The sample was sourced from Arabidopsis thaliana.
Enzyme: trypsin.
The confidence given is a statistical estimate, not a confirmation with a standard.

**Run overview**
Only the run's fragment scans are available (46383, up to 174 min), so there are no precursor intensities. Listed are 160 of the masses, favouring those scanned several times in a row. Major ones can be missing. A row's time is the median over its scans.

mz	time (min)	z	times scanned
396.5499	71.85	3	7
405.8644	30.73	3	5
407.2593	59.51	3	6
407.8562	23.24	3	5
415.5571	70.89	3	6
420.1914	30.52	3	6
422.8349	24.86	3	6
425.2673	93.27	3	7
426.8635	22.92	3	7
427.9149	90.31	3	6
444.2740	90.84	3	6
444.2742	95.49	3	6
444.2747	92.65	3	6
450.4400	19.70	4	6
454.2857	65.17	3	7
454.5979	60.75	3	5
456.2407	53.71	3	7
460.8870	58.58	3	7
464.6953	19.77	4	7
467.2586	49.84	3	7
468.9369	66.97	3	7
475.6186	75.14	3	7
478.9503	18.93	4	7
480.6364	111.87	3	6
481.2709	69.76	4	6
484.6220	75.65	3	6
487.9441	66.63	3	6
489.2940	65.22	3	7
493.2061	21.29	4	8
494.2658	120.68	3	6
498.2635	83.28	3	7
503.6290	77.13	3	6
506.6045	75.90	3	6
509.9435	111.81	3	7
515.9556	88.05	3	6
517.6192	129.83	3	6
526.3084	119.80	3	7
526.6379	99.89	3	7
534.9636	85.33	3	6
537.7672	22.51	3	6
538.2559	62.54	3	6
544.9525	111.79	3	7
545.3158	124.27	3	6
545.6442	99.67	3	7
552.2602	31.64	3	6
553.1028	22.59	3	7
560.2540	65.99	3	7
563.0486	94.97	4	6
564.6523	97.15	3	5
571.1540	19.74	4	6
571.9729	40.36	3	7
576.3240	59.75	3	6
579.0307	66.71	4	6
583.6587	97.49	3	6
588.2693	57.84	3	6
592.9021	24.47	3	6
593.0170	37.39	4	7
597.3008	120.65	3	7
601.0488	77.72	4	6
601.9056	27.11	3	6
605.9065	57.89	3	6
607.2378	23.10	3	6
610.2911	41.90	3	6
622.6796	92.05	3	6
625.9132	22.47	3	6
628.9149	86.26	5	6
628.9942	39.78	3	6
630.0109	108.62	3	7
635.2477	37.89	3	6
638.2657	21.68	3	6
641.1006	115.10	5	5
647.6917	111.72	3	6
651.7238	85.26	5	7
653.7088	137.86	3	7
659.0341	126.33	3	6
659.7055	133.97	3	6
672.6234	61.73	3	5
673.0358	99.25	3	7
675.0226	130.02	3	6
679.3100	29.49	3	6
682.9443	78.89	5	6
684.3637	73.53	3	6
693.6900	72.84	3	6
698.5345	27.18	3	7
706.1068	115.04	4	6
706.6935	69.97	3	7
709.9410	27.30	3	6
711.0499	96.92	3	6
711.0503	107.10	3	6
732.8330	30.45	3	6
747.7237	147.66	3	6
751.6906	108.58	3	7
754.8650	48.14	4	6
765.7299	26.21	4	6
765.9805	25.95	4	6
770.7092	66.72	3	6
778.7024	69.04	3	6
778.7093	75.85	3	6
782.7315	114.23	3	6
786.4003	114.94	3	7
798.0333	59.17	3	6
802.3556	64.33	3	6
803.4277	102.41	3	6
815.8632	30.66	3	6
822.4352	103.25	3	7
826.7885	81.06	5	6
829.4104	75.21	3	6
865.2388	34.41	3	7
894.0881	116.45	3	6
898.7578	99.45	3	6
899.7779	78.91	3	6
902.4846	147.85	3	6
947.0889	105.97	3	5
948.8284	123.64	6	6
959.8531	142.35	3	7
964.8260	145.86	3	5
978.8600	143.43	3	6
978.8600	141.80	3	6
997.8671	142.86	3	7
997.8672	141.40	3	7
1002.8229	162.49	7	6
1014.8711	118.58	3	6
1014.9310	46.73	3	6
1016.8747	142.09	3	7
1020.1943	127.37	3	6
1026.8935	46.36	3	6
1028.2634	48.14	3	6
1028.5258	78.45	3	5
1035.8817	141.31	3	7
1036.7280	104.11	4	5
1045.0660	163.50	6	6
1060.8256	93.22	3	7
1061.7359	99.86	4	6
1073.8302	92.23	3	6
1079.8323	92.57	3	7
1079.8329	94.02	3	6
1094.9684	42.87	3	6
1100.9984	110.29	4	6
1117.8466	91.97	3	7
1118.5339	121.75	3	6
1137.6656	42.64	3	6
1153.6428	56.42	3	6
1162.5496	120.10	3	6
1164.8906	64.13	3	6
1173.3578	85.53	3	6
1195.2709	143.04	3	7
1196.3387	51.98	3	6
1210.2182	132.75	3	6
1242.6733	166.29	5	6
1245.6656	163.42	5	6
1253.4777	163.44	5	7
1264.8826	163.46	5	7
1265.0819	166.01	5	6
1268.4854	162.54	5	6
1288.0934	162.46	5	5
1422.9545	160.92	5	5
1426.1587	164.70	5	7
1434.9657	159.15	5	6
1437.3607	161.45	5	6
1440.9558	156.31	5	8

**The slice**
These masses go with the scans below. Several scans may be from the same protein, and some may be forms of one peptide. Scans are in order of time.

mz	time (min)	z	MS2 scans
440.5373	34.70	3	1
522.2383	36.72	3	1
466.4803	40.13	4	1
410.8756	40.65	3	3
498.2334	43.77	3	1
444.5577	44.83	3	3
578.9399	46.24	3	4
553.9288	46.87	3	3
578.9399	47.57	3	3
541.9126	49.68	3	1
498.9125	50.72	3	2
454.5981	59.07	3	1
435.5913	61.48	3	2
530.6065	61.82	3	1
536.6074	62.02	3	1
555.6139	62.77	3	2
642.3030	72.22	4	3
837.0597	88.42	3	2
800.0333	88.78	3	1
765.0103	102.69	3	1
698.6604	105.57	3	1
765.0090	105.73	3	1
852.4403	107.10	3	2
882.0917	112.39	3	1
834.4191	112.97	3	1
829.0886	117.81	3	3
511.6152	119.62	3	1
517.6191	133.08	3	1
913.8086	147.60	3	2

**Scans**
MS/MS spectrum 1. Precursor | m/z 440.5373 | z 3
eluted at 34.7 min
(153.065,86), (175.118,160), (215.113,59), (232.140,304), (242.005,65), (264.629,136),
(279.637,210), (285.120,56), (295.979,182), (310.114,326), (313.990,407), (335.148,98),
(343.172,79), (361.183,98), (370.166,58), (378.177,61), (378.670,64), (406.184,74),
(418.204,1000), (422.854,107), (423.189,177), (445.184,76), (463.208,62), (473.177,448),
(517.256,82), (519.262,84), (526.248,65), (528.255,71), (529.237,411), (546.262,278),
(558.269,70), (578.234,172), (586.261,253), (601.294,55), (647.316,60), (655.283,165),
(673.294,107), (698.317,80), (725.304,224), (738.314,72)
Putative IDs:
1) DGHYISTQGEGR [99%]
Matched peaks: 175.118 -> y1 | 215.113 -> y2-NH3 | 232.140 -> y2 | 264.629 -> y5-H2O++ | 310.114 -> b3 | 343.172 -> y3-H2O | 361.183 -> y3 | 378.670 -> b7-H2O++ | 418.204 -> y4 | 445.184 -> a4 | 473.177 -> b4 | 528.255 -> y5-H2O | 529.237 -> y5-NH3 | 546.262 -> y5 | 558.269 -> a5 | 586.261 -> b5 | 647.316 -> y6 | 655.283 -> b6-H2O | 673.294 -> b6

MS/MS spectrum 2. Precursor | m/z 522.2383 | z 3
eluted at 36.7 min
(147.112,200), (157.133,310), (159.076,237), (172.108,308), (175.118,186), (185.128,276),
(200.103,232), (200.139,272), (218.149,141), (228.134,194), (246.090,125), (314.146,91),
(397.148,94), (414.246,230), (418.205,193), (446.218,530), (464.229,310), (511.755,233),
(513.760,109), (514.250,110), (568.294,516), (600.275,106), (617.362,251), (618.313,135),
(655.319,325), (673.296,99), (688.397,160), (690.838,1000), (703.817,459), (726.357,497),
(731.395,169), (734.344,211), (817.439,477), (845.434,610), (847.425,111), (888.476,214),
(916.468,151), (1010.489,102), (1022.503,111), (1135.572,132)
Putative IDs:
1) SASDGHYISTQGEGR [90%]
Matched peaks: 159.076 -> b2 | 175.118 -> y1 | 418.205 -> y4 | 703.817 -> y13++ | 734.344 -> y7 | 847.425 -> y8 | 1010.489 -> y9

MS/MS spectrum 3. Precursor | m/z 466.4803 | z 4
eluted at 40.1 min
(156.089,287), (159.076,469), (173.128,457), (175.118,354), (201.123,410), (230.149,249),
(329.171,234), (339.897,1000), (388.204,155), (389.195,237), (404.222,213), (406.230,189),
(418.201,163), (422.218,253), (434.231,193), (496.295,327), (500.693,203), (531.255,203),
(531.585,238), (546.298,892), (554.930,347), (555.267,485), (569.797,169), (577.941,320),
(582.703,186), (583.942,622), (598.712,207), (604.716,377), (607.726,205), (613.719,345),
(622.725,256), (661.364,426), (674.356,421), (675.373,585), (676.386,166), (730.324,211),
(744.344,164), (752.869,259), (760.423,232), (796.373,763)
Putative IDs:
1) LSASDGH[Carbamidomethyl]YISTQGEGRK [65%]
2) LSASD[Carbamidomethyl]GHYISTQGEGRK [10%]
Matched peaks for the first candidate: 173.128 -> a2 | 201.123 -> b2 | 329.171 -> y6-NH3++ | 388.204 -> y7++ | 531.255 -> y14+++ | 531.585 -> y14+++ M+1 | 546.298 -> y5 | 554.930 -> y15+++ | 555.267 -> y15+++ M+1 | 569.797 -> y10++ | 583.942 -> y16+++ | 674.356 -> y6 | 744.344 -> y13-NH3++ | 796.373 -> y14++

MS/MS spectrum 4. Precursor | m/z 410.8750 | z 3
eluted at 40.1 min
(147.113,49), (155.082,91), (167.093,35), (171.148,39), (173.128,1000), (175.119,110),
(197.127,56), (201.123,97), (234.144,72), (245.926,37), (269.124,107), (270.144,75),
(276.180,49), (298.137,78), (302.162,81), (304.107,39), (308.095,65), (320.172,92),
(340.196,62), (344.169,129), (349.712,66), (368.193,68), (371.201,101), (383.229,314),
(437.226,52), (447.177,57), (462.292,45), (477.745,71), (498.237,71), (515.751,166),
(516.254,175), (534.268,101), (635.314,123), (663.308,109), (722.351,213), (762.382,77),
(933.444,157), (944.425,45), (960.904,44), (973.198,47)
Putative IDs:
1) SIPGNVEYHSK [99%]
Matched peaks: 147.113 -> y1 | 155.082 -> int. PG | 173.128 -> a2 | 201.123 -> b2 | 234.144 -> y2 | 269.124 -> int. PGN | 344.169 -> y9+++ | 368.193 -> int. PGNV | 371.201 -> y3 | 515.751 -> y9++ | 516.254 -> y4-H2O | 534.268 -> y4 | 663.308 -> y5 | 762.382 -> y6 | 933.444 -> y8

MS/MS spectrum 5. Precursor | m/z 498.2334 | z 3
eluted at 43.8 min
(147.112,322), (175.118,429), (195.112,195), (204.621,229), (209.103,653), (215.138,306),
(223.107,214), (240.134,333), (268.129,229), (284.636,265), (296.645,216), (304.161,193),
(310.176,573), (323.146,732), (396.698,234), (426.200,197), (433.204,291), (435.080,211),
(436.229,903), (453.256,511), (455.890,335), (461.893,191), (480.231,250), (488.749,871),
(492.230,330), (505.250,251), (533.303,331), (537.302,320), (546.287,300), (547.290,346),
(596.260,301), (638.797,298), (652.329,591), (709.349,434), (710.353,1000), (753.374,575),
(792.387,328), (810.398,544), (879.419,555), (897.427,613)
Putative IDs:
1) AHNLC[Carbamidomethyl]SGTDNIYK [99%]
Matched peaks: 147.112 -> y1 | 209.103 -> b2 | 310.176 -> y2 | 323.146 -> b3 | 396.698 -> y7-H2O++ | 436.229 -> b4 | 492.230 -> precursor-H2O+++ | 537.302 -> y4 | 596.260 -> b5 | 652.329 -> y5 | 753.374 -> y6 | 792.387 -> y7-H2O | 810.398 -> y7 | 879.419 -> y8-H2O | 897.427 -> y8

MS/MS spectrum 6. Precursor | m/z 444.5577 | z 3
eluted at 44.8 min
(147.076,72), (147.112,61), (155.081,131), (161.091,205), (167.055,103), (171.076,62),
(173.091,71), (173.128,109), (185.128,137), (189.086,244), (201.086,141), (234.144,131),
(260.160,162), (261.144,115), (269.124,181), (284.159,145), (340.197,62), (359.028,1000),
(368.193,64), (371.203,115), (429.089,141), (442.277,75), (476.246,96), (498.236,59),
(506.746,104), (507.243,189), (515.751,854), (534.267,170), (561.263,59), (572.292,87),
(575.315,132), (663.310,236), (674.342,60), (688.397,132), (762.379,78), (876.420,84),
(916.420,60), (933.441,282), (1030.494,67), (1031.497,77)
Relative to scan 4, the neutral mass is about 101.05 Da heavier. The peaks in common include that scan's y1, y2, y3, y4, y5, y6, y8 and y9++.
Putative IDs:
1) TSIPGNVEYHSK [99%]
Matched peaks: 147.112 -> y1 | 155.081 -> int. PG | 161.091 -> a2 | 171.076 -> b2-H2O | 189.086 -> b2 | 234.144 -> y2 | 269.124 -> int. PGN | 284.159 -> b3-H2O | 368.193 -> int. PGNV | 371.203 -> y3 | 506.746 -> y9-H2O++ | 515.751 -> y9++ | 534.267 -> y4 | 572.292 -> y10++ | 663.310 -> y5 | 762.379 -> y6 | 876.420 -> y7 | 916.420 -> y8-NH3 | 933.441 -> y8 | 1030.494 -> y9 | 1031.497 -> y9 M+1

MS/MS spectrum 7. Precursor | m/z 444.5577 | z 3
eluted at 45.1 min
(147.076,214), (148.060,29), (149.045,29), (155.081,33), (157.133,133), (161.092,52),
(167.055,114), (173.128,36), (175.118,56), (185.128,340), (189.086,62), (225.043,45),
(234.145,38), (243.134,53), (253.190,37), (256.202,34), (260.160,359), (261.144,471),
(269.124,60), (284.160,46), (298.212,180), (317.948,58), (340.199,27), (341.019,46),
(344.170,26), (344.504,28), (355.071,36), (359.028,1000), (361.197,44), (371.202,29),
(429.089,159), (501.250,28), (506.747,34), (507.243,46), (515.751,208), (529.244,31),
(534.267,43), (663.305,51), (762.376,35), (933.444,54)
Same precursor as scan 6 and at about the same time. Recurring here: scan 6's b2, y2, y3, y4, y5, y6, y8 and y9++.
Putative IDs:
1) TSIPGNVEYHSK [99%]
Matched peaks: 161.092 -> a2 | 189.086 -> b2 | 234.145 -> y2 | 284.160 -> b3-H2O | 344.170 -> y9+++ | 344.504 -> y9+++ M+1 | 371.202 -> y3 | 506.747 -> y9-H2O++ | 507.243 -> y9-NH3++ | 515.751 -> y9++ | 534.267 -> y4 | 663.305 -> y5 | 762.376 -> y6 | 933.444 -> y8

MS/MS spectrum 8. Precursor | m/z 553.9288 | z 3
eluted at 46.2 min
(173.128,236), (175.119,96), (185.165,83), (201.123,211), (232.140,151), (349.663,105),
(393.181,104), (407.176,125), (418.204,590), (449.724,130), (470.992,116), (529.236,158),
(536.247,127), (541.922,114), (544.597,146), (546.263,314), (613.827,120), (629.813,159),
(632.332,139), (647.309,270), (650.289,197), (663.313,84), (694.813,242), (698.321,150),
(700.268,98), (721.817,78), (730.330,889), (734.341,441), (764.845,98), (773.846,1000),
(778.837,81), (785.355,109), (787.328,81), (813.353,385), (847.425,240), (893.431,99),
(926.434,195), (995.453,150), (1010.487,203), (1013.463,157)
Against scan 2, the neutral mass is about 95.07 Da heavier. The peaks in common include scan 2's y1, y4, y7, y8 and y9.
Putative IDs:
1) LSASD[Dehydrated]GHYISTQGEGR [65%]
2) LSAS[Dehydrated]DGHYISTQGEGR [25%]
Matched peaks for the first candidate: 173.128 -> a2 | 175.119 -> y1 | 201.123 -> b2 | 232.140 -> y2 | 407.176 -> b8++ | 418.204 -> y4 | 529.236 -> y5-NH3 | 546.263 -> y5 | 647.309 -> y6 | 650.289 -> b7 | 694.813 -> y13++ | 721.817 -> y14-NH3++ | 730.330 -> y14++ | 734.341 -> y7 | 764.845 -> y15-H2O++ | 773.846 -> y15++ | 785.355 -> a8 | 813.353 -> b8 | 847.425 -> y8 | 926.434 -> b9 | 995.453 -> b10-H2O | 1010.487 -> y9 | 1013.463 -> b10

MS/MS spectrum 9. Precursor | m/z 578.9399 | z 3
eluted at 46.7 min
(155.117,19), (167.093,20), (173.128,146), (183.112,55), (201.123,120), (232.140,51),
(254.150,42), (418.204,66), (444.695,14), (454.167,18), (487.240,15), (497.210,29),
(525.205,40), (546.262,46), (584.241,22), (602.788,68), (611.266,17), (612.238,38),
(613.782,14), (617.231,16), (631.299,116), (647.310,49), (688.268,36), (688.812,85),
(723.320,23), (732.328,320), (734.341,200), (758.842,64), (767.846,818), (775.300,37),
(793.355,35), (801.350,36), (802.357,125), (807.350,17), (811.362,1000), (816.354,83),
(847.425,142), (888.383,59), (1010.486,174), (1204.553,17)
Relative to scan 2, this peptide measures about 170.10 Da heavier. Recurring here: that scan's y4, y7, y8 and y9.
Putative IDs:
1) LSASDGH[Carbamidomethyl]YISTQGEGR [75%]
Matched peaks: 173.128 -> a2 | 183.112 -> b2-H2O | 201.123 -> b2 | 232.140 -> y2 | 254.150 -> b3-H2O | 418.204 -> y4 | 444.695 -> b8++ | 454.167 -> int. SDGH[Carbamidomethyl] | 546.262 -> y5 | 602.788 -> y10++ | 631.299 -> y11++ | 647.310 -> y6 | 688.812 -> y12++ | 723.320 -> y13-H2O++ | 732.328 -> y13++ | 734.341 -> y7 | 758.842 -> y14-H2O++ | 767.846 -> y14++ | 802.357 -> y15-H2O++ | 811.362 -> y15++ | 847.425 -> y8 | 888.383 -> b8 | 1010.486 -> y9

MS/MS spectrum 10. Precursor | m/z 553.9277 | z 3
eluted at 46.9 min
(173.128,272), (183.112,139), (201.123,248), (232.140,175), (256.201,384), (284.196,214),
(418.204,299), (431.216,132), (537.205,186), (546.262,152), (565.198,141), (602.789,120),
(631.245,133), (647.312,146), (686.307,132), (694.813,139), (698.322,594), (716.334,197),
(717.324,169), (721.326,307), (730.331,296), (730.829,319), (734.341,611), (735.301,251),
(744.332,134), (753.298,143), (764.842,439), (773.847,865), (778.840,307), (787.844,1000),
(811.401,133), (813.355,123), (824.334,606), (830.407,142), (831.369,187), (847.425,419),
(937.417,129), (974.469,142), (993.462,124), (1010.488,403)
Compared with scan 2, the neutral mass is about 95.07 Da heavier. Recurring here: that scan's y4, y7, y8 and y9.
Putative IDs:
1) LSASD[Dehydrated]GHYISTQGEGR [65%]
2) LSAS[Dehydrated]DGHYISTQGEGR [25%]
Matched peaks for the first candidate: 173.128 -> a2 | 183.112 -> b2-H2O | 201.123 -> b2 | 232.140 -> y2 | 418.204 -> y4 | 546.262 -> y5 | 602.789 -> y11++ | 647.312 -> y6 | 694.813 -> y13++ | 716.334 -> y7-H2O | 721.326 -> y14-H2O++ | 730.331 -> y14++ | 730.829 -> y14++ M+1 | 734.341 -> y7 | 764.842 -> y15-H2O++ | 773.847 -> y15++ | 813.355 -> b8 | 830.407 -> y8-NH3 | 847.425 -> y8 | 993.462 -> y9-NH3 | 1010.488 -> y9

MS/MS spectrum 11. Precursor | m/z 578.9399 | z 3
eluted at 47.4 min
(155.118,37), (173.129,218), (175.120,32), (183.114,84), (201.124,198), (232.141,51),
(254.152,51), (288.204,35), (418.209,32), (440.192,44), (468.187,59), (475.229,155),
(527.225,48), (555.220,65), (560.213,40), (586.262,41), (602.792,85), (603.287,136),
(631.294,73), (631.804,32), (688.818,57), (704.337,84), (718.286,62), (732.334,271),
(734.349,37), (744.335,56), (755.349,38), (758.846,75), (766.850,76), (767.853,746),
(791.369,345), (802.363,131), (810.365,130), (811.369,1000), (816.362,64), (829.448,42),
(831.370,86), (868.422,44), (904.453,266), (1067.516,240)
Putative IDs:
1) LSASDGHYISTQGE[Carbamidomethyl]GR [90%]
Matched peaks: 173.129 -> a2 | 175.120 -> y1 | 183.114 -> b2-H2O | 201.124 -> b2 | 232.141 -> y2 | 254.152 -> b3-H2O | 418.209 -> y3 | 475.229 -> y4 | 586.262 -> y5-NH3 | 602.792 -> y10++ | 603.287 -> y5 | 688.818 -> y12++ | 704.337 -> y6 | 732.334 -> y13++ | 758.846 -> y14-H2O++ | 767.853 -> y14++ | 791.369 -> y7 | 802.363 -> y15-H2O++ | 811.369 -> y15++ | 831.370 -> b8 | 904.453 -> y8 | 1067.516 -> y9

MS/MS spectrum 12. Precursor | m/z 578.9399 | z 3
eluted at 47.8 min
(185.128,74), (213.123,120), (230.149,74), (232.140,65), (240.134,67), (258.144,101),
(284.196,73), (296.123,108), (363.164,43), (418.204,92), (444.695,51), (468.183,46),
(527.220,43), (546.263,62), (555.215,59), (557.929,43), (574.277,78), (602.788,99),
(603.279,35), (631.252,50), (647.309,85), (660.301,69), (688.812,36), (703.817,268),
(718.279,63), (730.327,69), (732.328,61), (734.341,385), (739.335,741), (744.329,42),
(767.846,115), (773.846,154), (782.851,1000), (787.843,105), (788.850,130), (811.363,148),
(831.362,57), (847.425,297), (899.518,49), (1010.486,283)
Compared with scan 2, the neutral mass is about 170.10 Da heavier. Shared peaks include that scan's y4, y7, y8, y9 and y13++.
Putative IDs:
1) [Carbamidomethyl]-LSASDGHYISTQGEGR [60%]
Matched peaks: 230.149 -> a2 | 232.140 -> y2 | 240.134 -> b2-H2O | 258.144 -> b2 | 363.164 -> b7++ | 418.204 -> y4 | 444.695 -> b8++ | 546.263 -> y5 | 574.277 -> y10++ | 602.788 -> y11++ | 647.309 -> y6 | 660.301 -> y12++ | 703.817 -> y13++ | 730.327 -> y14-H2O++ | 734.341 -> y7 | 739.335 -> y14++ | 773.846 -> y15-H2O++ | 782.851 -> y15++ | 847.425 -> y8 | 1010.486 -> y9

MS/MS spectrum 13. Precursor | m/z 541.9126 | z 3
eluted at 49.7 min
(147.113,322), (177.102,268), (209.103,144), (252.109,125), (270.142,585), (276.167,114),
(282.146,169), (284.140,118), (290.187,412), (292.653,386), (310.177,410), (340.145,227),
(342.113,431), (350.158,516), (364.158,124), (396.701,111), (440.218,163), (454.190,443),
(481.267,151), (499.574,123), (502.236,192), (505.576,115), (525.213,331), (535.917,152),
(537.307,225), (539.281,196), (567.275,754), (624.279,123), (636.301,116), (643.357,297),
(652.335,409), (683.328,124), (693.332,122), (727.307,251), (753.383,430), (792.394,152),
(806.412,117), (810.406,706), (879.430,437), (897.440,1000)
Compared with scan 5, the neutral mass is about 131.04 Da heavier. Recurring here: scan 5's y1, y2, y4, y5, y6, y7 and y8. Shifted by that mass: that scan's b2 to 340.145 (b3 here), b3 to 454.190 (b4 here), b4 to 567.275 (b5 here), b5 to 727.307 (b6 here).
Putative IDs:
1) MAHNLC[Carbamidomethyl]SGTDNIYK [99%]
Matched peaks: 147.113 -> y1 | 209.103 -> int. AH | 252.109 -> int. HN | 284.140 -> b5++ | 310.177 -> y2 | 340.145 -> b3 | 364.158 -> b6++ | 396.701 -> y7-H2O++ | 440.218 -> y8-H2O++ | 454.190 -> b4 | 535.917 -> precursor-H2O+++ | 537.307 -> y4 | 539.281 -> a5 | 567.275 -> b5 | 652.335 -> y5 | 727.307 -> b6 | 753.383 -> y6 | 792.394 -> y7-H2O | 810.406 -> y7 | 879.430 -> y8-H2O | 897.440 -> y8

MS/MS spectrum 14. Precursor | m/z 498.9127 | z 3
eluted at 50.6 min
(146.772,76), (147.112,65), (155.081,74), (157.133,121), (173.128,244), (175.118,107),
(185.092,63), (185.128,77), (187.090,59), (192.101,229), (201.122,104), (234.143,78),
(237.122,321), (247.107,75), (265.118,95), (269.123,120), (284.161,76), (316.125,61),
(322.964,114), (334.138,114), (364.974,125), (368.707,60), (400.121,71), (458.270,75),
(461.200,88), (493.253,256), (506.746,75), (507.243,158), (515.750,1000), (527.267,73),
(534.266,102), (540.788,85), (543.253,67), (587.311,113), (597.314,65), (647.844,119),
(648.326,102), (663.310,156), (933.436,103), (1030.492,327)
Compared with scan 6, the neutral mass is about 163.06 Da heavier. Shared peaks include scan 6's y1, y2, y4, y5, y8, y9 and y9++.
Putative IDs:
1) YTSIPGNVEYHSK [99%]
Matched peaks: 147.112 -> y1 | 155.081 -> int. PG | 173.128 -> int. SI-CO | 201.122 -> int. SI | 234.143 -> y2 | 237.122 -> a2 | 247.107 -> b2-H2O | 265.118 -> b2 | 269.123 -> int. PGN | 334.138 -> b3-H2O | 506.746 -> y9-H2O++ | 515.750 -> y9++ | 534.266 -> y4 | 663.310 -> y5 | 933.436 -> y8 | 1030.492 -> y9

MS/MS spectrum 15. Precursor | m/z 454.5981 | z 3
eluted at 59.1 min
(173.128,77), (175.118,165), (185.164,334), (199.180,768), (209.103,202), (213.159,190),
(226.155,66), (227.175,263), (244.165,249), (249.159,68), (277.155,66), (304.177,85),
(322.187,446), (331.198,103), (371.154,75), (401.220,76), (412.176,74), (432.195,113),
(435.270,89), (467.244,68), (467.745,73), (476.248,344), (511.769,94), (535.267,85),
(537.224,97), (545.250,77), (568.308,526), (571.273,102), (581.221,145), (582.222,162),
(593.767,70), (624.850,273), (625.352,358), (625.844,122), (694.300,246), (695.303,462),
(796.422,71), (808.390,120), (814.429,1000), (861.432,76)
Putative IDs:
1) LLLAHPTD[Carbamidomethyl]ISPK [70%]
Matched peaks: 199.180 -> a2 | 209.103 -> int. AH | 226.155 -> y2-H2O | 227.175 -> b2 | 244.165 -> y2 | 322.187 -> int. LAH | 331.198 -> y3 | 371.154 -> int. PTD[Carbamidomethyl] | 435.270 -> int. LLAH | 467.244 -> y8-H2O++ | 467.745 -> y8-H2O++ M+1 | 476.248 -> y8++ | 511.769 -> y9++ | 568.308 -> y10++ | 571.273 -> int. PTD[Carbamidomethyl]IS | 624.850 -> y11++ | 625.352 -> y11++ M+1 | 796.422 -> y7-H2O | 814.429 -> y7

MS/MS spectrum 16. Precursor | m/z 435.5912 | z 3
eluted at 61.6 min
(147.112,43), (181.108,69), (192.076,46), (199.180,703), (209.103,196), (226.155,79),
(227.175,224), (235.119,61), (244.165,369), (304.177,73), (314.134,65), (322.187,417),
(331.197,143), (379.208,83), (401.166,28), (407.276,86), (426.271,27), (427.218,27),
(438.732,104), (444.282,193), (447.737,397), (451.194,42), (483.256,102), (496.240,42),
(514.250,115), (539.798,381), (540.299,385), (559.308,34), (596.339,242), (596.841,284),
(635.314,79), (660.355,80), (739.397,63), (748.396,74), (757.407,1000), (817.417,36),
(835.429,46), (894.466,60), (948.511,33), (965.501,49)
Putative IDs:
1) LLLAHPTDISPK [99%]
Matched peaks: 147.112 -> y1 | 181.108 -> int. AH-CO | 199.180 -> a2 | 209.103 -> int. AH | 226.155 -> y2-H2O | 227.175 -> b2 | 235.119 -> int. HP | 244.165 -> y2 | 314.134 -> int. PTD | 322.187 -> int. LAH | 331.197 -> y3 | 379.208 -> y7++ | 426.271 -> y4-H2O | 427.218 -> int. PTDI | 438.732 -> y8-H2O++ | 444.282 -> y4 | 447.737 -> y8++ | 451.194 -> int. HPTD | 483.256 -> y9++ | 514.250 -> int. PTDIS | 539.798 -> y10++ | 540.299 -> y10++ M+1 | 559.308 -> y5 | 596.339 -> y11++ | 596.841 -> y11++ M+1 | 660.355 -> y6 | 739.397 -> y7-H2O | 757.407 -> y7 | 894.466 -> y8 | 965.501 -> y9

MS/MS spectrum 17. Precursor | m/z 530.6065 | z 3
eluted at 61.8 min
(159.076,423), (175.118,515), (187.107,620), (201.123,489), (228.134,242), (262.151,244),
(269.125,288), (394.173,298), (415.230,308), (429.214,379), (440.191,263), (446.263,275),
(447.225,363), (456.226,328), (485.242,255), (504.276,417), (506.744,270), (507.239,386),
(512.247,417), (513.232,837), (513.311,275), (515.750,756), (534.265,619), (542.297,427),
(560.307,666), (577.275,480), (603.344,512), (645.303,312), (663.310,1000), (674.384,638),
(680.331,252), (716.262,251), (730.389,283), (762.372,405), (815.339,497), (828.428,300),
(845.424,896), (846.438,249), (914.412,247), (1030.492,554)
Putative IDs:
1) LYTS[Dehydrated]IPGNVEYHSK [20%]
2) LYT[Dehydrated]SIPGNVEYHSK [15%]
Matched peaks for the first candidate: 269.125 -> int. PGN | 429.214 -> b4-H2O | 447.225 -> b4 | 506.744 -> y9-H2O++ | 507.239 -> y9-NH3++ | 515.750 -> y9++ | 534.265 -> y4 | 542.297 -> b5-H2O | 560.307 -> b5 | 645.303 -> y5-H2O | 663.310 -> y5 | 762.372 -> y6 | 828.428 -> b8 | 1030.492 -> y9

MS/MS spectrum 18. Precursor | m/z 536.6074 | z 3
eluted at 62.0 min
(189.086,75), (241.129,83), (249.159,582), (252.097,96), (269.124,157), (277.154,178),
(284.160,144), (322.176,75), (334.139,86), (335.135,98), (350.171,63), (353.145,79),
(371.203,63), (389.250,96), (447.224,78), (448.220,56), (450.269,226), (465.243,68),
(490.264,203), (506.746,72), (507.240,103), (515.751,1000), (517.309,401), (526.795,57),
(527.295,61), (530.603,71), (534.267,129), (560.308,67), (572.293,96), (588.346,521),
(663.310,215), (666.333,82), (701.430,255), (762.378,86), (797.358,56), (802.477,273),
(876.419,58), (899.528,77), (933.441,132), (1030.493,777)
Compared with scan 14, this peptide measures about 113.08 Da heavier. Recurring here: scan 14's y4, y5, y8, y9 and y9++.
Putative IDs:
1) LYTSIPGNVEYHSK [99%]
Matched peaks: 189.086 -> int. TS | 249.159 -> a2 | 269.124 -> int. PGN | 277.154 -> b2 | 371.203 -> y3 | 447.224 -> b4-H2O | 506.746 -> y9-H2O++ | 507.240 -> y9-NH3++ | 515.751 -> y9++ | 530.603 -> precursor-H2O+++ | 534.267 -> y4 | 560.308 -> b5-H2O | 572.293 -> y10++ | 663.310 -> y5 | 666.333 -> y12++ | 762.378 -> y6 | 876.419 -> y7 | 933.441 -> y8 | 1030.493 -> y9

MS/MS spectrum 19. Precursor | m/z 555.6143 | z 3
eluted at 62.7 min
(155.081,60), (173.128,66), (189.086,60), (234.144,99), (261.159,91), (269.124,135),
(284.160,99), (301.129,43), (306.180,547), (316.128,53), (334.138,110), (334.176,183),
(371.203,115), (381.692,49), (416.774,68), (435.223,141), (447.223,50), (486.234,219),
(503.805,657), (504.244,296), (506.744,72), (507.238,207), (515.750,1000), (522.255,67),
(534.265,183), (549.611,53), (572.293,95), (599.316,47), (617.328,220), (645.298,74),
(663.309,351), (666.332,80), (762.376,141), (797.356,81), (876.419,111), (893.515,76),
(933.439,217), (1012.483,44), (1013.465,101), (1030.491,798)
Relative to scan 18, this peptide measures about 57.02 Da heavier. Recurring here: that scan's y5, y6, y7, y8, y9, y9++, y10++ and y12++. Moved by the same mass: scan 18's b2 to 334.176.
Putative IDs:
1) [Carbamidomethyl]-LYTSIPGNVEYHSK [70%]
Matched peaks: 155.081 -> int. PG | 189.086 -> int. TS | 234.144 -> y2 | 269.124 -> int. PGN | 301.129 -> int. YH | 306.180 -> a2 | 334.176 -> b2 | 371.203 -> y3 | 381.692 -> y6++ | 435.223 -> b3 | 504.244 -> b4-H2O | 506.744 -> y9-H2O++ | 507.238 -> y9-NH3++ | 515.750 -> y9++ | 522.255 -> b4 | 534.265 -> y4 | 549.611 -> precursor-H2O+++ | 572.293 -> y10++ | 617.328 -> b5-H2O | 645.298 -> y5-H2O | 663.309 -> y5 | 666.332 -> y12++ | 762.376 -> y6 | 876.419 -> y7 | 933.439 -> y8 | 1012.483 -> y9-H2O | 1013.465 -> y9-NH3 | 1030.491 -> y9

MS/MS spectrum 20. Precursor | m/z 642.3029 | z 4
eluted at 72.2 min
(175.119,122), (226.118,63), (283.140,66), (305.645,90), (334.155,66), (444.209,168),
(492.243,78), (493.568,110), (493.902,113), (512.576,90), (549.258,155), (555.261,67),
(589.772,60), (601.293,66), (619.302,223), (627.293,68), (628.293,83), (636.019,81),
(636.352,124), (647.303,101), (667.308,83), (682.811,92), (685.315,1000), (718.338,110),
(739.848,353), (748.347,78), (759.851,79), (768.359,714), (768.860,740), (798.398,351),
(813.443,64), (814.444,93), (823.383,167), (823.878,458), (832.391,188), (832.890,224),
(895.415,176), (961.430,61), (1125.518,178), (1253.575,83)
Putative IDs: unassigned

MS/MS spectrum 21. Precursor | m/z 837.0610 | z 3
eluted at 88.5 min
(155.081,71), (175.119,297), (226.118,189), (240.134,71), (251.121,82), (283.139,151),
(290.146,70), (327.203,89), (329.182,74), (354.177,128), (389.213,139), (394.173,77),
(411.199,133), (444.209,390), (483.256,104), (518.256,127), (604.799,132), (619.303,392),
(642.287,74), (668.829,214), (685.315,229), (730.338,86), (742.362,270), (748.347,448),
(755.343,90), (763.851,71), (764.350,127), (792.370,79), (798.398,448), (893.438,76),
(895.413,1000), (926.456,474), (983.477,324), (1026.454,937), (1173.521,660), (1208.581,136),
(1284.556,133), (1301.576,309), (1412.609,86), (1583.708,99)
Putative IDs:
1) KEADPSGIQGPQQFMFETEVDR [99%]
Matched peaks: 155.081 -> int. GP | 175.119 -> y1 | 226.118 -> int. PQ | 240.134 -> b2-H2O | 251.121 -> y4-NH3++ | 283.139 -> int. QGP | 290.146 -> y2 | 329.182 -> b3 | 354.177 -> int. PQQ | 389.213 -> y3 | 411.199 -> int. QGPQ | 444.209 -> b4 | 483.256 -> int. PSGIQ | 518.256 -> y4 | 604.799 -> b12++ | 619.303 -> y5 | 642.287 -> y10-H2O++ | 668.829 -> b13++ | 685.315 -> b7 | 730.338 -> y6-H2O | 742.362 -> b14++ | 748.347 -> y6 | 755.343 -> y12-NH3++ | 763.851 -> y12++ | 764.350 -> y12++ M+1 | 798.398 -> b8 | 895.413 -> y7 | 926.456 -> b9 | 983.477 -> b10 | 1026.454 -> y8 | 1173.521 -> y9 | 1208.581 -> b12 | 1284.556 -> y10-NH3 | 1301.576 -> y10 | 1412.609 -> y11-NH3 | 1583.708 -> y13

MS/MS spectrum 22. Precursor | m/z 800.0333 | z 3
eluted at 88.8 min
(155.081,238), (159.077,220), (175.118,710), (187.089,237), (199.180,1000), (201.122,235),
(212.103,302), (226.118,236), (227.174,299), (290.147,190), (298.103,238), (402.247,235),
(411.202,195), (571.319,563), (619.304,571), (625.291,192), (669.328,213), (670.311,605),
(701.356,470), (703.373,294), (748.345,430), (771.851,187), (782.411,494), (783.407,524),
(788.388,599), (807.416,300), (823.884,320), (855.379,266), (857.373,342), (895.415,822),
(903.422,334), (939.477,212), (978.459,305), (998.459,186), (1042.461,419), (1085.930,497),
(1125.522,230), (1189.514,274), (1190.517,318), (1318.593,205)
Putative IDs:
1) EADPSGIQGPQQFM[Oxidation]FETEVDR with an M+1 precursor [90%]
Matched peaks: 175.118 -> y1 | 290.147 -> y2 | 298.103 -> b3-H2O | 411.202 -> int. QGPQ | 619.304 -> y5 | 670.311 -> b7 | 748.345 -> y6 | 771.851 -> y12++ | 855.379 -> b9 | 895.415 -> y7 | 978.459 -> y8-CH4SO | 1042.461 -> y8 | 1125.522 -> y20-H2O++ | 1189.514 -> y9 | 1190.517 -> y9 M+1

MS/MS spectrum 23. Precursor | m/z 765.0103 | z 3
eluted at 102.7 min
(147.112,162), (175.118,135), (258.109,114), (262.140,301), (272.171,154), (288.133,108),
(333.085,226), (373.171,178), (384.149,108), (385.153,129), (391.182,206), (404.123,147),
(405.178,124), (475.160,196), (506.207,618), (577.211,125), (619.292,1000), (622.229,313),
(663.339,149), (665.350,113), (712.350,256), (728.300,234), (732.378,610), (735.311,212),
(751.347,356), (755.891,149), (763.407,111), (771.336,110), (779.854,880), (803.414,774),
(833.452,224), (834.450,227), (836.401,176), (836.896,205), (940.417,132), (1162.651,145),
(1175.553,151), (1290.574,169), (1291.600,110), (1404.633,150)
Putative IDs: no reliable match

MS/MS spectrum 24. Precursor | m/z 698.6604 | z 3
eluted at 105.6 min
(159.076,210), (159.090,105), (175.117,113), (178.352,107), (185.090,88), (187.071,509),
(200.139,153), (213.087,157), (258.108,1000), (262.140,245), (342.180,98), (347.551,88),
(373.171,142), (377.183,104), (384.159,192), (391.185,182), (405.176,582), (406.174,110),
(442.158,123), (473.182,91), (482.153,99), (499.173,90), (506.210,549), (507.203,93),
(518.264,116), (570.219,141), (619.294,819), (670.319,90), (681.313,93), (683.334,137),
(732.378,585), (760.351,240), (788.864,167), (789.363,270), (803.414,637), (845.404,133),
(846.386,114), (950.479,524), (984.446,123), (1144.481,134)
Putative IDs:
1) DAAFIGPNDDQFAILDEDK [99%]
Matched peaks: 159.076 -> a2 | 187.071 -> b2 | 258.108 -> b3 | 262.140 -> y2 | 373.171 -> y3-H2O | 377.183 -> a4 | 391.185 -> y3 | 405.176 -> b4 | 442.158 -> int. PNDD | 506.210 -> y4 | 518.264 -> b5 | 570.219 -> int. PNDDQ | 619.294 -> y5 | 732.378 -> y6 | 760.351 -> y13++ | 788.864 -> y14++ | 789.363 -> y14++ M+1 | 803.414 -> y7 | 845.404 -> y15++ | 950.479 -> y8 | 1144.481 -> b11

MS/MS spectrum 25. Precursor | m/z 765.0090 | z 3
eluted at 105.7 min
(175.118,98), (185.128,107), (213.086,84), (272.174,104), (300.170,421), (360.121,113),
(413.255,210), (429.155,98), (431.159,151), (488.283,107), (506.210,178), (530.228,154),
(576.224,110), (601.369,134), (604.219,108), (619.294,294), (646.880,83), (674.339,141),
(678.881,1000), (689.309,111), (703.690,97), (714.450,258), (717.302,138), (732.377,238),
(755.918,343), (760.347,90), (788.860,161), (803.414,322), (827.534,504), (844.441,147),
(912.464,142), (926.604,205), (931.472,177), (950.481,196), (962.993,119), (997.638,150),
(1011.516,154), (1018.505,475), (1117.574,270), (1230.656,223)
Putative IDs:
1) GC[Carbamidomethyl]D[Dehydrated]AAFIGPNDDQFAILDEDK [35%]
Matched peaks: 506.210 -> y4 | 576.224 -> a6 | 604.219 -> b6 | 619.294 -> y5 | 689.309 -> a7 | 717.302 -> b7 | 732.377 -> y6 | 760.347 -> y13++ | 788.860 -> y14++ | 803.414 -> y7 | 950.481 -> y8

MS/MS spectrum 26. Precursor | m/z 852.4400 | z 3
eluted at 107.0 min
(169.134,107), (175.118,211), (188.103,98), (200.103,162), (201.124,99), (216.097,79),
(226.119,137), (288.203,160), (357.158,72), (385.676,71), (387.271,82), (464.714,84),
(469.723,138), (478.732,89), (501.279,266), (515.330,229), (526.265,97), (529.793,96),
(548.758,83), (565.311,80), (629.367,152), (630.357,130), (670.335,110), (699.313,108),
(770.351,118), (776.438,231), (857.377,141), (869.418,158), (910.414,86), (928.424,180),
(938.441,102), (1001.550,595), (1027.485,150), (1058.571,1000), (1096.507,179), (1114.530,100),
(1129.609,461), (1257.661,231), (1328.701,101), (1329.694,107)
Putative IDs:
1) [Carbamidomethyl]-SAPVC[Carbamidomethyl]GDLAVSLAQAGPQFNQVLR [65%]
2) SAPVC[Carbamidomethyl]GD[Carbamidomethyl]LAVSLAQAGPQFNQVLR [5%]
Matched peaks for the first candidate: 175.118 -> y1 | 188.103 -> a2 | 200.103 -> int. AQ | 201.124 -> int. SL | 216.097 -> b2 | 226.119 -> int. PQ | 288.203 -> y2 | 357.158 -> int. PVC[Carbamidomethyl] | 387.271 -> y3 | 501.279 -> y8++ | 515.330 -> y4 | 529.793 -> y9++ | 565.311 -> y10++ | 629.367 -> y5 | 776.438 -> y6 | 857.377 -> b8 | 910.414 -> b9-H2O | 928.424 -> b9 | 1001.550 -> y8 | 1027.485 -> b10 | 1058.571 -> y9 | 1096.507 -> b11-H2O | 1114.530 -> b11 | 1129.609 -> y10 | 1257.661 -> y11 | 1328.701 -> y12 | 1329.694 -> y12 M+1

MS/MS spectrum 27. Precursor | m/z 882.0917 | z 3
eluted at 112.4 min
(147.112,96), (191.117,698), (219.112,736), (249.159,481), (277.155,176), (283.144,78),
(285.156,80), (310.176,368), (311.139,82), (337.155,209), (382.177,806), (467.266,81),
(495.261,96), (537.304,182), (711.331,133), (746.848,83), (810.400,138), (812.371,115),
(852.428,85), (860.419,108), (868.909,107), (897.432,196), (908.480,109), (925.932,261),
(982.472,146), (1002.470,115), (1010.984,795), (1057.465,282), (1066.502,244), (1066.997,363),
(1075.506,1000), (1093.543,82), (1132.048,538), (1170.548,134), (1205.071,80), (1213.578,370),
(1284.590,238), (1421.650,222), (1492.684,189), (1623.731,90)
Compared with scan 13, this peptide measures about 1020.54 Da heavier. Recurring here: scan 13's y1, y2, y4, y7 and y8.
Putative IDs:
1) AFYIEGLNLMAHNLC[Carbamidomethyl]SGTDNIYK [99%]
Matched peaks: 147.112 -> y1 | 191.117 -> a2 | 219.112 -> b2 | 249.159 -> int. YI-CO | 277.155 -> int. YI | 283.144 -> int. FY-CO | 285.156 -> int. GLN | 310.176 -> y2 | 311.139 -> int. FY | 382.177 -> b3 | 467.266 -> a4 | 495.261 -> b4 | 537.304 -> y4 | 711.331 -> y12++ | 746.848 -> y13++ | 810.400 -> y7 | 812.371 -> y14++ | 868.909 -> y15++ | 897.432 -> y8 | 925.932 -> y16++ | 982.472 -> y17++ | 1002.470 -> y18-NH3++ | 1010.984 -> y18++ | 1057.465 -> y9 | 1066.502 -> y19-H2O++ | 1066.997 -> y19-NH3++ | 1075.506 -> y19++ | 1132.048 -> y20++ | 1170.548 -> y10 | 1205.071 -> y21-NH3++ | 1213.578 -> y21++ | 1284.590 -> y11 | 1421.650 -> y12 | 1492.684 -> y13 | 1623.731 -> y14

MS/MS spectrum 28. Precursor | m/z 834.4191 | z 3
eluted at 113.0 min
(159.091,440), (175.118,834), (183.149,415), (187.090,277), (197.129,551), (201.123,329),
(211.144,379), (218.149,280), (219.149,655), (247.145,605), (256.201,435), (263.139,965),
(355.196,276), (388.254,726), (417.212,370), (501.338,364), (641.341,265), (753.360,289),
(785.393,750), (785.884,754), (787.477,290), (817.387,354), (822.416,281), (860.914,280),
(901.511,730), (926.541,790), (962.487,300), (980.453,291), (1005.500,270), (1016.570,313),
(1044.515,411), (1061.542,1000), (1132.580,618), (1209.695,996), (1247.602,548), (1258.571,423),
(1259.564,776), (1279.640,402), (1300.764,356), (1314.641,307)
Putative IDs:
1) VFSTPIESTLM[Oxidation]FAC[Carbamidomethyl]NGTQIGLAK [90%]
Matched peaks: 201.123 -> y2-NH3 | 218.149 -> y2 | 219.149 -> a2 | 247.145 -> b2 | 388.254 -> y4 | 417.212 -> b4-H2O | 501.338 -> y5 | 787.477 -> y8 | 901.511 -> y9 | 962.487 -> b9 | 1044.515 -> y10-NH3 | 1061.542 -> y10 | 1132.580 -> y11 | 1279.640 -> y12

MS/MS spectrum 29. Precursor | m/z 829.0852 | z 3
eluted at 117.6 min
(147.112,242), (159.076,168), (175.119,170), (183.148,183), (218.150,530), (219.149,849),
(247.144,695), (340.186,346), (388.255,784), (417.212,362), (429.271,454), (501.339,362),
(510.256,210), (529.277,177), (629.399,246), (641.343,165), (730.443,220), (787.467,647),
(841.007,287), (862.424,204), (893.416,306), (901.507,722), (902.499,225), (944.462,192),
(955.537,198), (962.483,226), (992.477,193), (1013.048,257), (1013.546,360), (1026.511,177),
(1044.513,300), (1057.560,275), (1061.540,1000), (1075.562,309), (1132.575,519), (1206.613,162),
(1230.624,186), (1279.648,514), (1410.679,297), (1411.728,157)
Against scan 28, the neutral mass is about 16.00 Da lighter. Shared peaks include that scan's y2, y4, y5, y8, y9, y10, y11 and y12.
Putative IDs:
1) VFSTPIESTLMFAC[Carbamidomethyl]NGTQIGLAK [99%]
Matched peaks: 147.112 -> y1 | 159.076 -> int. GT | 218.150 -> y2 | 219.149 -> a2 | 247.144 -> b2 | 340.186 -> int. PIE | 388.255 -> y4 | 417.212 -> b4-H2O | 501.339 -> y5 | 629.399 -> y6 | 730.443 -> y7 | 787.467 -> y8 | 901.507 -> y9 | 944.462 -> b9-H2O | 962.483 -> b9 | 1044.513 -> y10-NH3 | 1057.560 -> b10-H2O | 1061.540 -> y10 | 1075.562 -> b10 | 1132.575 -> y11 | 1206.613 -> b11 | 1279.648 -> y12 | 1410.679 -> y13

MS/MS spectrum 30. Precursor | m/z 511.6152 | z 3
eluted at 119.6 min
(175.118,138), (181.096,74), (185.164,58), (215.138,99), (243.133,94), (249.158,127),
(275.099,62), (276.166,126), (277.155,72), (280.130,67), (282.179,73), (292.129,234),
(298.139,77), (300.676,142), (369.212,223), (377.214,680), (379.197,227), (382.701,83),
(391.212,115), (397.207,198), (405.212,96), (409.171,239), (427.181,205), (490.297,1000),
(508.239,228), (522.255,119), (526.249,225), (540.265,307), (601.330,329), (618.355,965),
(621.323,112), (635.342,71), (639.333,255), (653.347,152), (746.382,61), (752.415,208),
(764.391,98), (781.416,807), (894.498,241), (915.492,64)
Putative IDs:
1) VD[Dehydrated]LSEILYQITTR [60%]
2) VDLS[Dehydrated]EILYQITTR [25%]
3) VDLSE[Dehydrated]ILYQITTR [5%]
Matched peaks for the first candidate: 175.118 -> y1 | 215.138 -> int. IT | 243.133 -> int. EI | 249.158 -> int. LY-CO | 276.166 -> y2 | 277.155 -> int. LY | 280.130 -> int. D[Dehydrated]LS-H2O | 282.179 -> a3 | 292.129 -> int. YQ | 298.139 -> int. D[Dehydrated]LS | 300.676 -> y5-H2O++ | 369.212 -> a4 | 377.214 -> y3 | 379.197 -> b4-H2O | 382.701 -> y6-NH3++ | 391.212 -> y6++ | 397.207 -> b4 | 405.212 -> int. LYQ | 427.181 -> int. D[Dehydrated]LSE | 490.297 -> y4 | 508.239 -> b5-H2O | 526.249 -> b5 | 601.330 -> y5-NH3 | 618.355 -> y5 | 621.323 -> b6-H2O | 639.333 -> b6 | 752.415 -> b7 | 764.391 -> y6-NH3 | 781.416 -> y6 | 894.498 -> y7

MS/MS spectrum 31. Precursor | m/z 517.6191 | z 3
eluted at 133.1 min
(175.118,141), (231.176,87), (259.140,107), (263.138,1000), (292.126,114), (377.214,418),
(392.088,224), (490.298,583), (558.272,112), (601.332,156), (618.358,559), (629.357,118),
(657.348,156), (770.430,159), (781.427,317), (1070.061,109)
Putative IDs:
1) VDLSEILYQITTR [99%]
Matched peaks: 175.118 -> y1 | 259.140 -> y2-NH3 | 377.214 -> y3 | 490.298 -> y4 | 601.332 -> y5-NH3 | 618.358 -> y5 | 657.348 -> b6 | 770.430 -> b7 | 781.427 -> y6

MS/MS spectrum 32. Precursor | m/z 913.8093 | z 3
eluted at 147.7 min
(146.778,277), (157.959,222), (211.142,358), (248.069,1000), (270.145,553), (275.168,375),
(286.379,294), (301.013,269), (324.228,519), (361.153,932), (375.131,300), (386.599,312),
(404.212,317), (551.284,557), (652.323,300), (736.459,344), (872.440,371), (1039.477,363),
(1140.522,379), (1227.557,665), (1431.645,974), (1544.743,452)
Putative IDs:
1) SC[Carbamidomethyl]LVGLLEPLLIGFSTMQQTFEQK [99%]
Matched peaks: 211.142 -> int. PL | 248.069 -> b2 | 275.168 -> y2 | 361.153 -> b3 | 404.212 -> y3 | 551.284 -> y4 | 652.323 -> y5 | 872.440 -> b8 | 1039.477 -> y8 | 1140.522 -> y9 | 1227.557 -> y10 | 1431.645 -> y12 | 1544.743 -> y13

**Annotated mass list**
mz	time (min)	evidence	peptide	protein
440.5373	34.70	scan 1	DGHYISTQGEGR	Transducin/WD40 repeat-like superfamily protein (A0A654FHP1)
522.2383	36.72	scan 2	SASDGHYISTQGEGR	Transducin/WD40 repeat-like superfamily protein (A0A654FHP1)
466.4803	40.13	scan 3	LSASDGH[Carbamidomethyl]YISTQGEGRK (uncertain)	Transducin/WD40 repeat-like superfamily protein (A0A654FHP1), if the peptide is right
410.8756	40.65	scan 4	SIPGNVEYHSK	Transducin/WD40 repeat-like superfamily protein (A0A654FHP1)
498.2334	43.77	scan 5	AHNLC[Carbamidomethyl]SGTDNIYK	Transducin/WD40 repeat-like superfamily protein (A0A654FHP1)
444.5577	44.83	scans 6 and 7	TSIPGNVEYHSK	Transducin/WD40 repeat-like superfamily protein (A0A654FHP1)
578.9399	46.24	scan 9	LSASDGH[Carbamidomethyl]YISTQGEGR (uncertain)	Transducin/WD40 repeat-like superfamily protein (A0A654FHP1), if the peptide is right
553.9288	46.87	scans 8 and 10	LSASD[Dehydrated]GHYISTQGEGR (site uncertain)	Transducin/WD40 repeat-like superfamily protein (A0A654FHP1)
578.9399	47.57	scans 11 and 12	LSASDGHYISTQGE[Carbamidomethyl]GR	Transducin/WD40 repeat-like superfamily protein (A0A654FHP1)
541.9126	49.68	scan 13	MAHNLC[Carbamidomethyl]SGTDNIYK	Transducin/WD40 repeat-like superfamily protein (A0A654FHP1)
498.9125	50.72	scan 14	YTSIPGNVEYHSK	Transducin/WD40 repeat-like superfamily protein (A0A654FHP1)
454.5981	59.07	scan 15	LLLAHPTD[Carbamidomethyl]ISPK (uncertain)	Transducin/WD40 repeat-like superfamily protein (A0A654FHP1), if the peptide is right
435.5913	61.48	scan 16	LLLAHPTDISPK	Transducin/WD40 repeat-like superfamily protein (A0A654FHP1)
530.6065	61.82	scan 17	LYTS[Dehydrated]IPGNVEYHSK (only a guess)	Transducin/WD40 repeat-like superfamily protein (A0A654FHP1), if the peptide is right
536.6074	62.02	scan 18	LYTSIPGNVEYHSK	Transducin/WD40 repeat-like superfamily protein (A0A654FHP1)
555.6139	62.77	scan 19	[Carbamidomethyl]-LYTSIPGNVEYHSK (uncertain)	Transducin/WD40 repeat-like superfamily protein (A0A654FHP1), if the peptide is right
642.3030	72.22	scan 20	unknown	-
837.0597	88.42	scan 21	KEADPSGIQGPQQFMFETEVDR	Transducin/WD40 repeat-like superfamily protein (A0A654FHP1)
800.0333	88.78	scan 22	EADPSGIQGPQQFM[Oxidation]FETEVDR with an M+1 precursor	Transducin/WD40 repeat-like superfamily protein (A0A654FHP1)
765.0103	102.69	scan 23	unknown	-
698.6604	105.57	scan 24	DAAFIGPNDDQFAILDEDK	Transducin/WD40 repeat-like superfamily protein (A0A654FHP1)
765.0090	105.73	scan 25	GC[Carbamidomethyl]D[Dehydrated]AAFIGPNDDQFAILDEDK (only a guess)	Transducin/WD40 repeat-like superfamily protein (A0A654FHP1), if the peptide is right
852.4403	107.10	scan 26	[Carbamidomethyl]-SAPVC[Carbamidomethyl]GDLAVSLAQAGPQFNQVLR (uncertain)	Transducin/WD40 repeat-like superfamily protein (A0A654FHP1), if the peptide is right
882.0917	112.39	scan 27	AFYIEGLNLMAHNLC[Carbamidomethyl]SGTDNIYK	Transducin/WD40 repeat-like superfamily protein (A0A654FHP1)
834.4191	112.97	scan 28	VFSTPIESTLM[Oxidation]FAC[Carbamidomethyl]NGTQIGLAK	Transducin/WD40 repeat-like superfamily protein (A0A654FHP1)
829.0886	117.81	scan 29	VFSTPIESTLMFAC[Carbamidomethyl]NGTQIGLAK	Transducin/WD40 repeat-like superfamily protein (A0A654FHP1)
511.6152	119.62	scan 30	VD[Dehydrated]LSEILYQITTR (site uncertain)	Transducin/WD40 repeat-like superfamily protein (A0A654FHP1)
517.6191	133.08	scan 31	VDLSEILYQITTR	Transducin/WD40 repeat-like superfamily protein (A0A654FHP1)
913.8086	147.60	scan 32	SC[Carbamidomethyl]LVGLLEPLLIGFSTMQQTFEQK	Transducin/WD40 repeat-like superfamily protein (A0A654FHP1)

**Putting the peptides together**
- Scans 1, 2, 4, 5, 6, 7, 8, 10, 11, 13, 14, 16, 18, 21, 22, 24, 27, 28, 29, 30, 31 and 32: 17 peptides of Transducin/WD40 repeat-like superfamily protein (AN1_LOCUS15418, A0A654FHP1). These scans cover residues 473-495, 497-510, 557-575, 604-648, 655-670, 753-764 and 773-809 of its 1584 residues. Scans 3, 9, 12, 15, 17, 19, 25 and 26 may belong here too.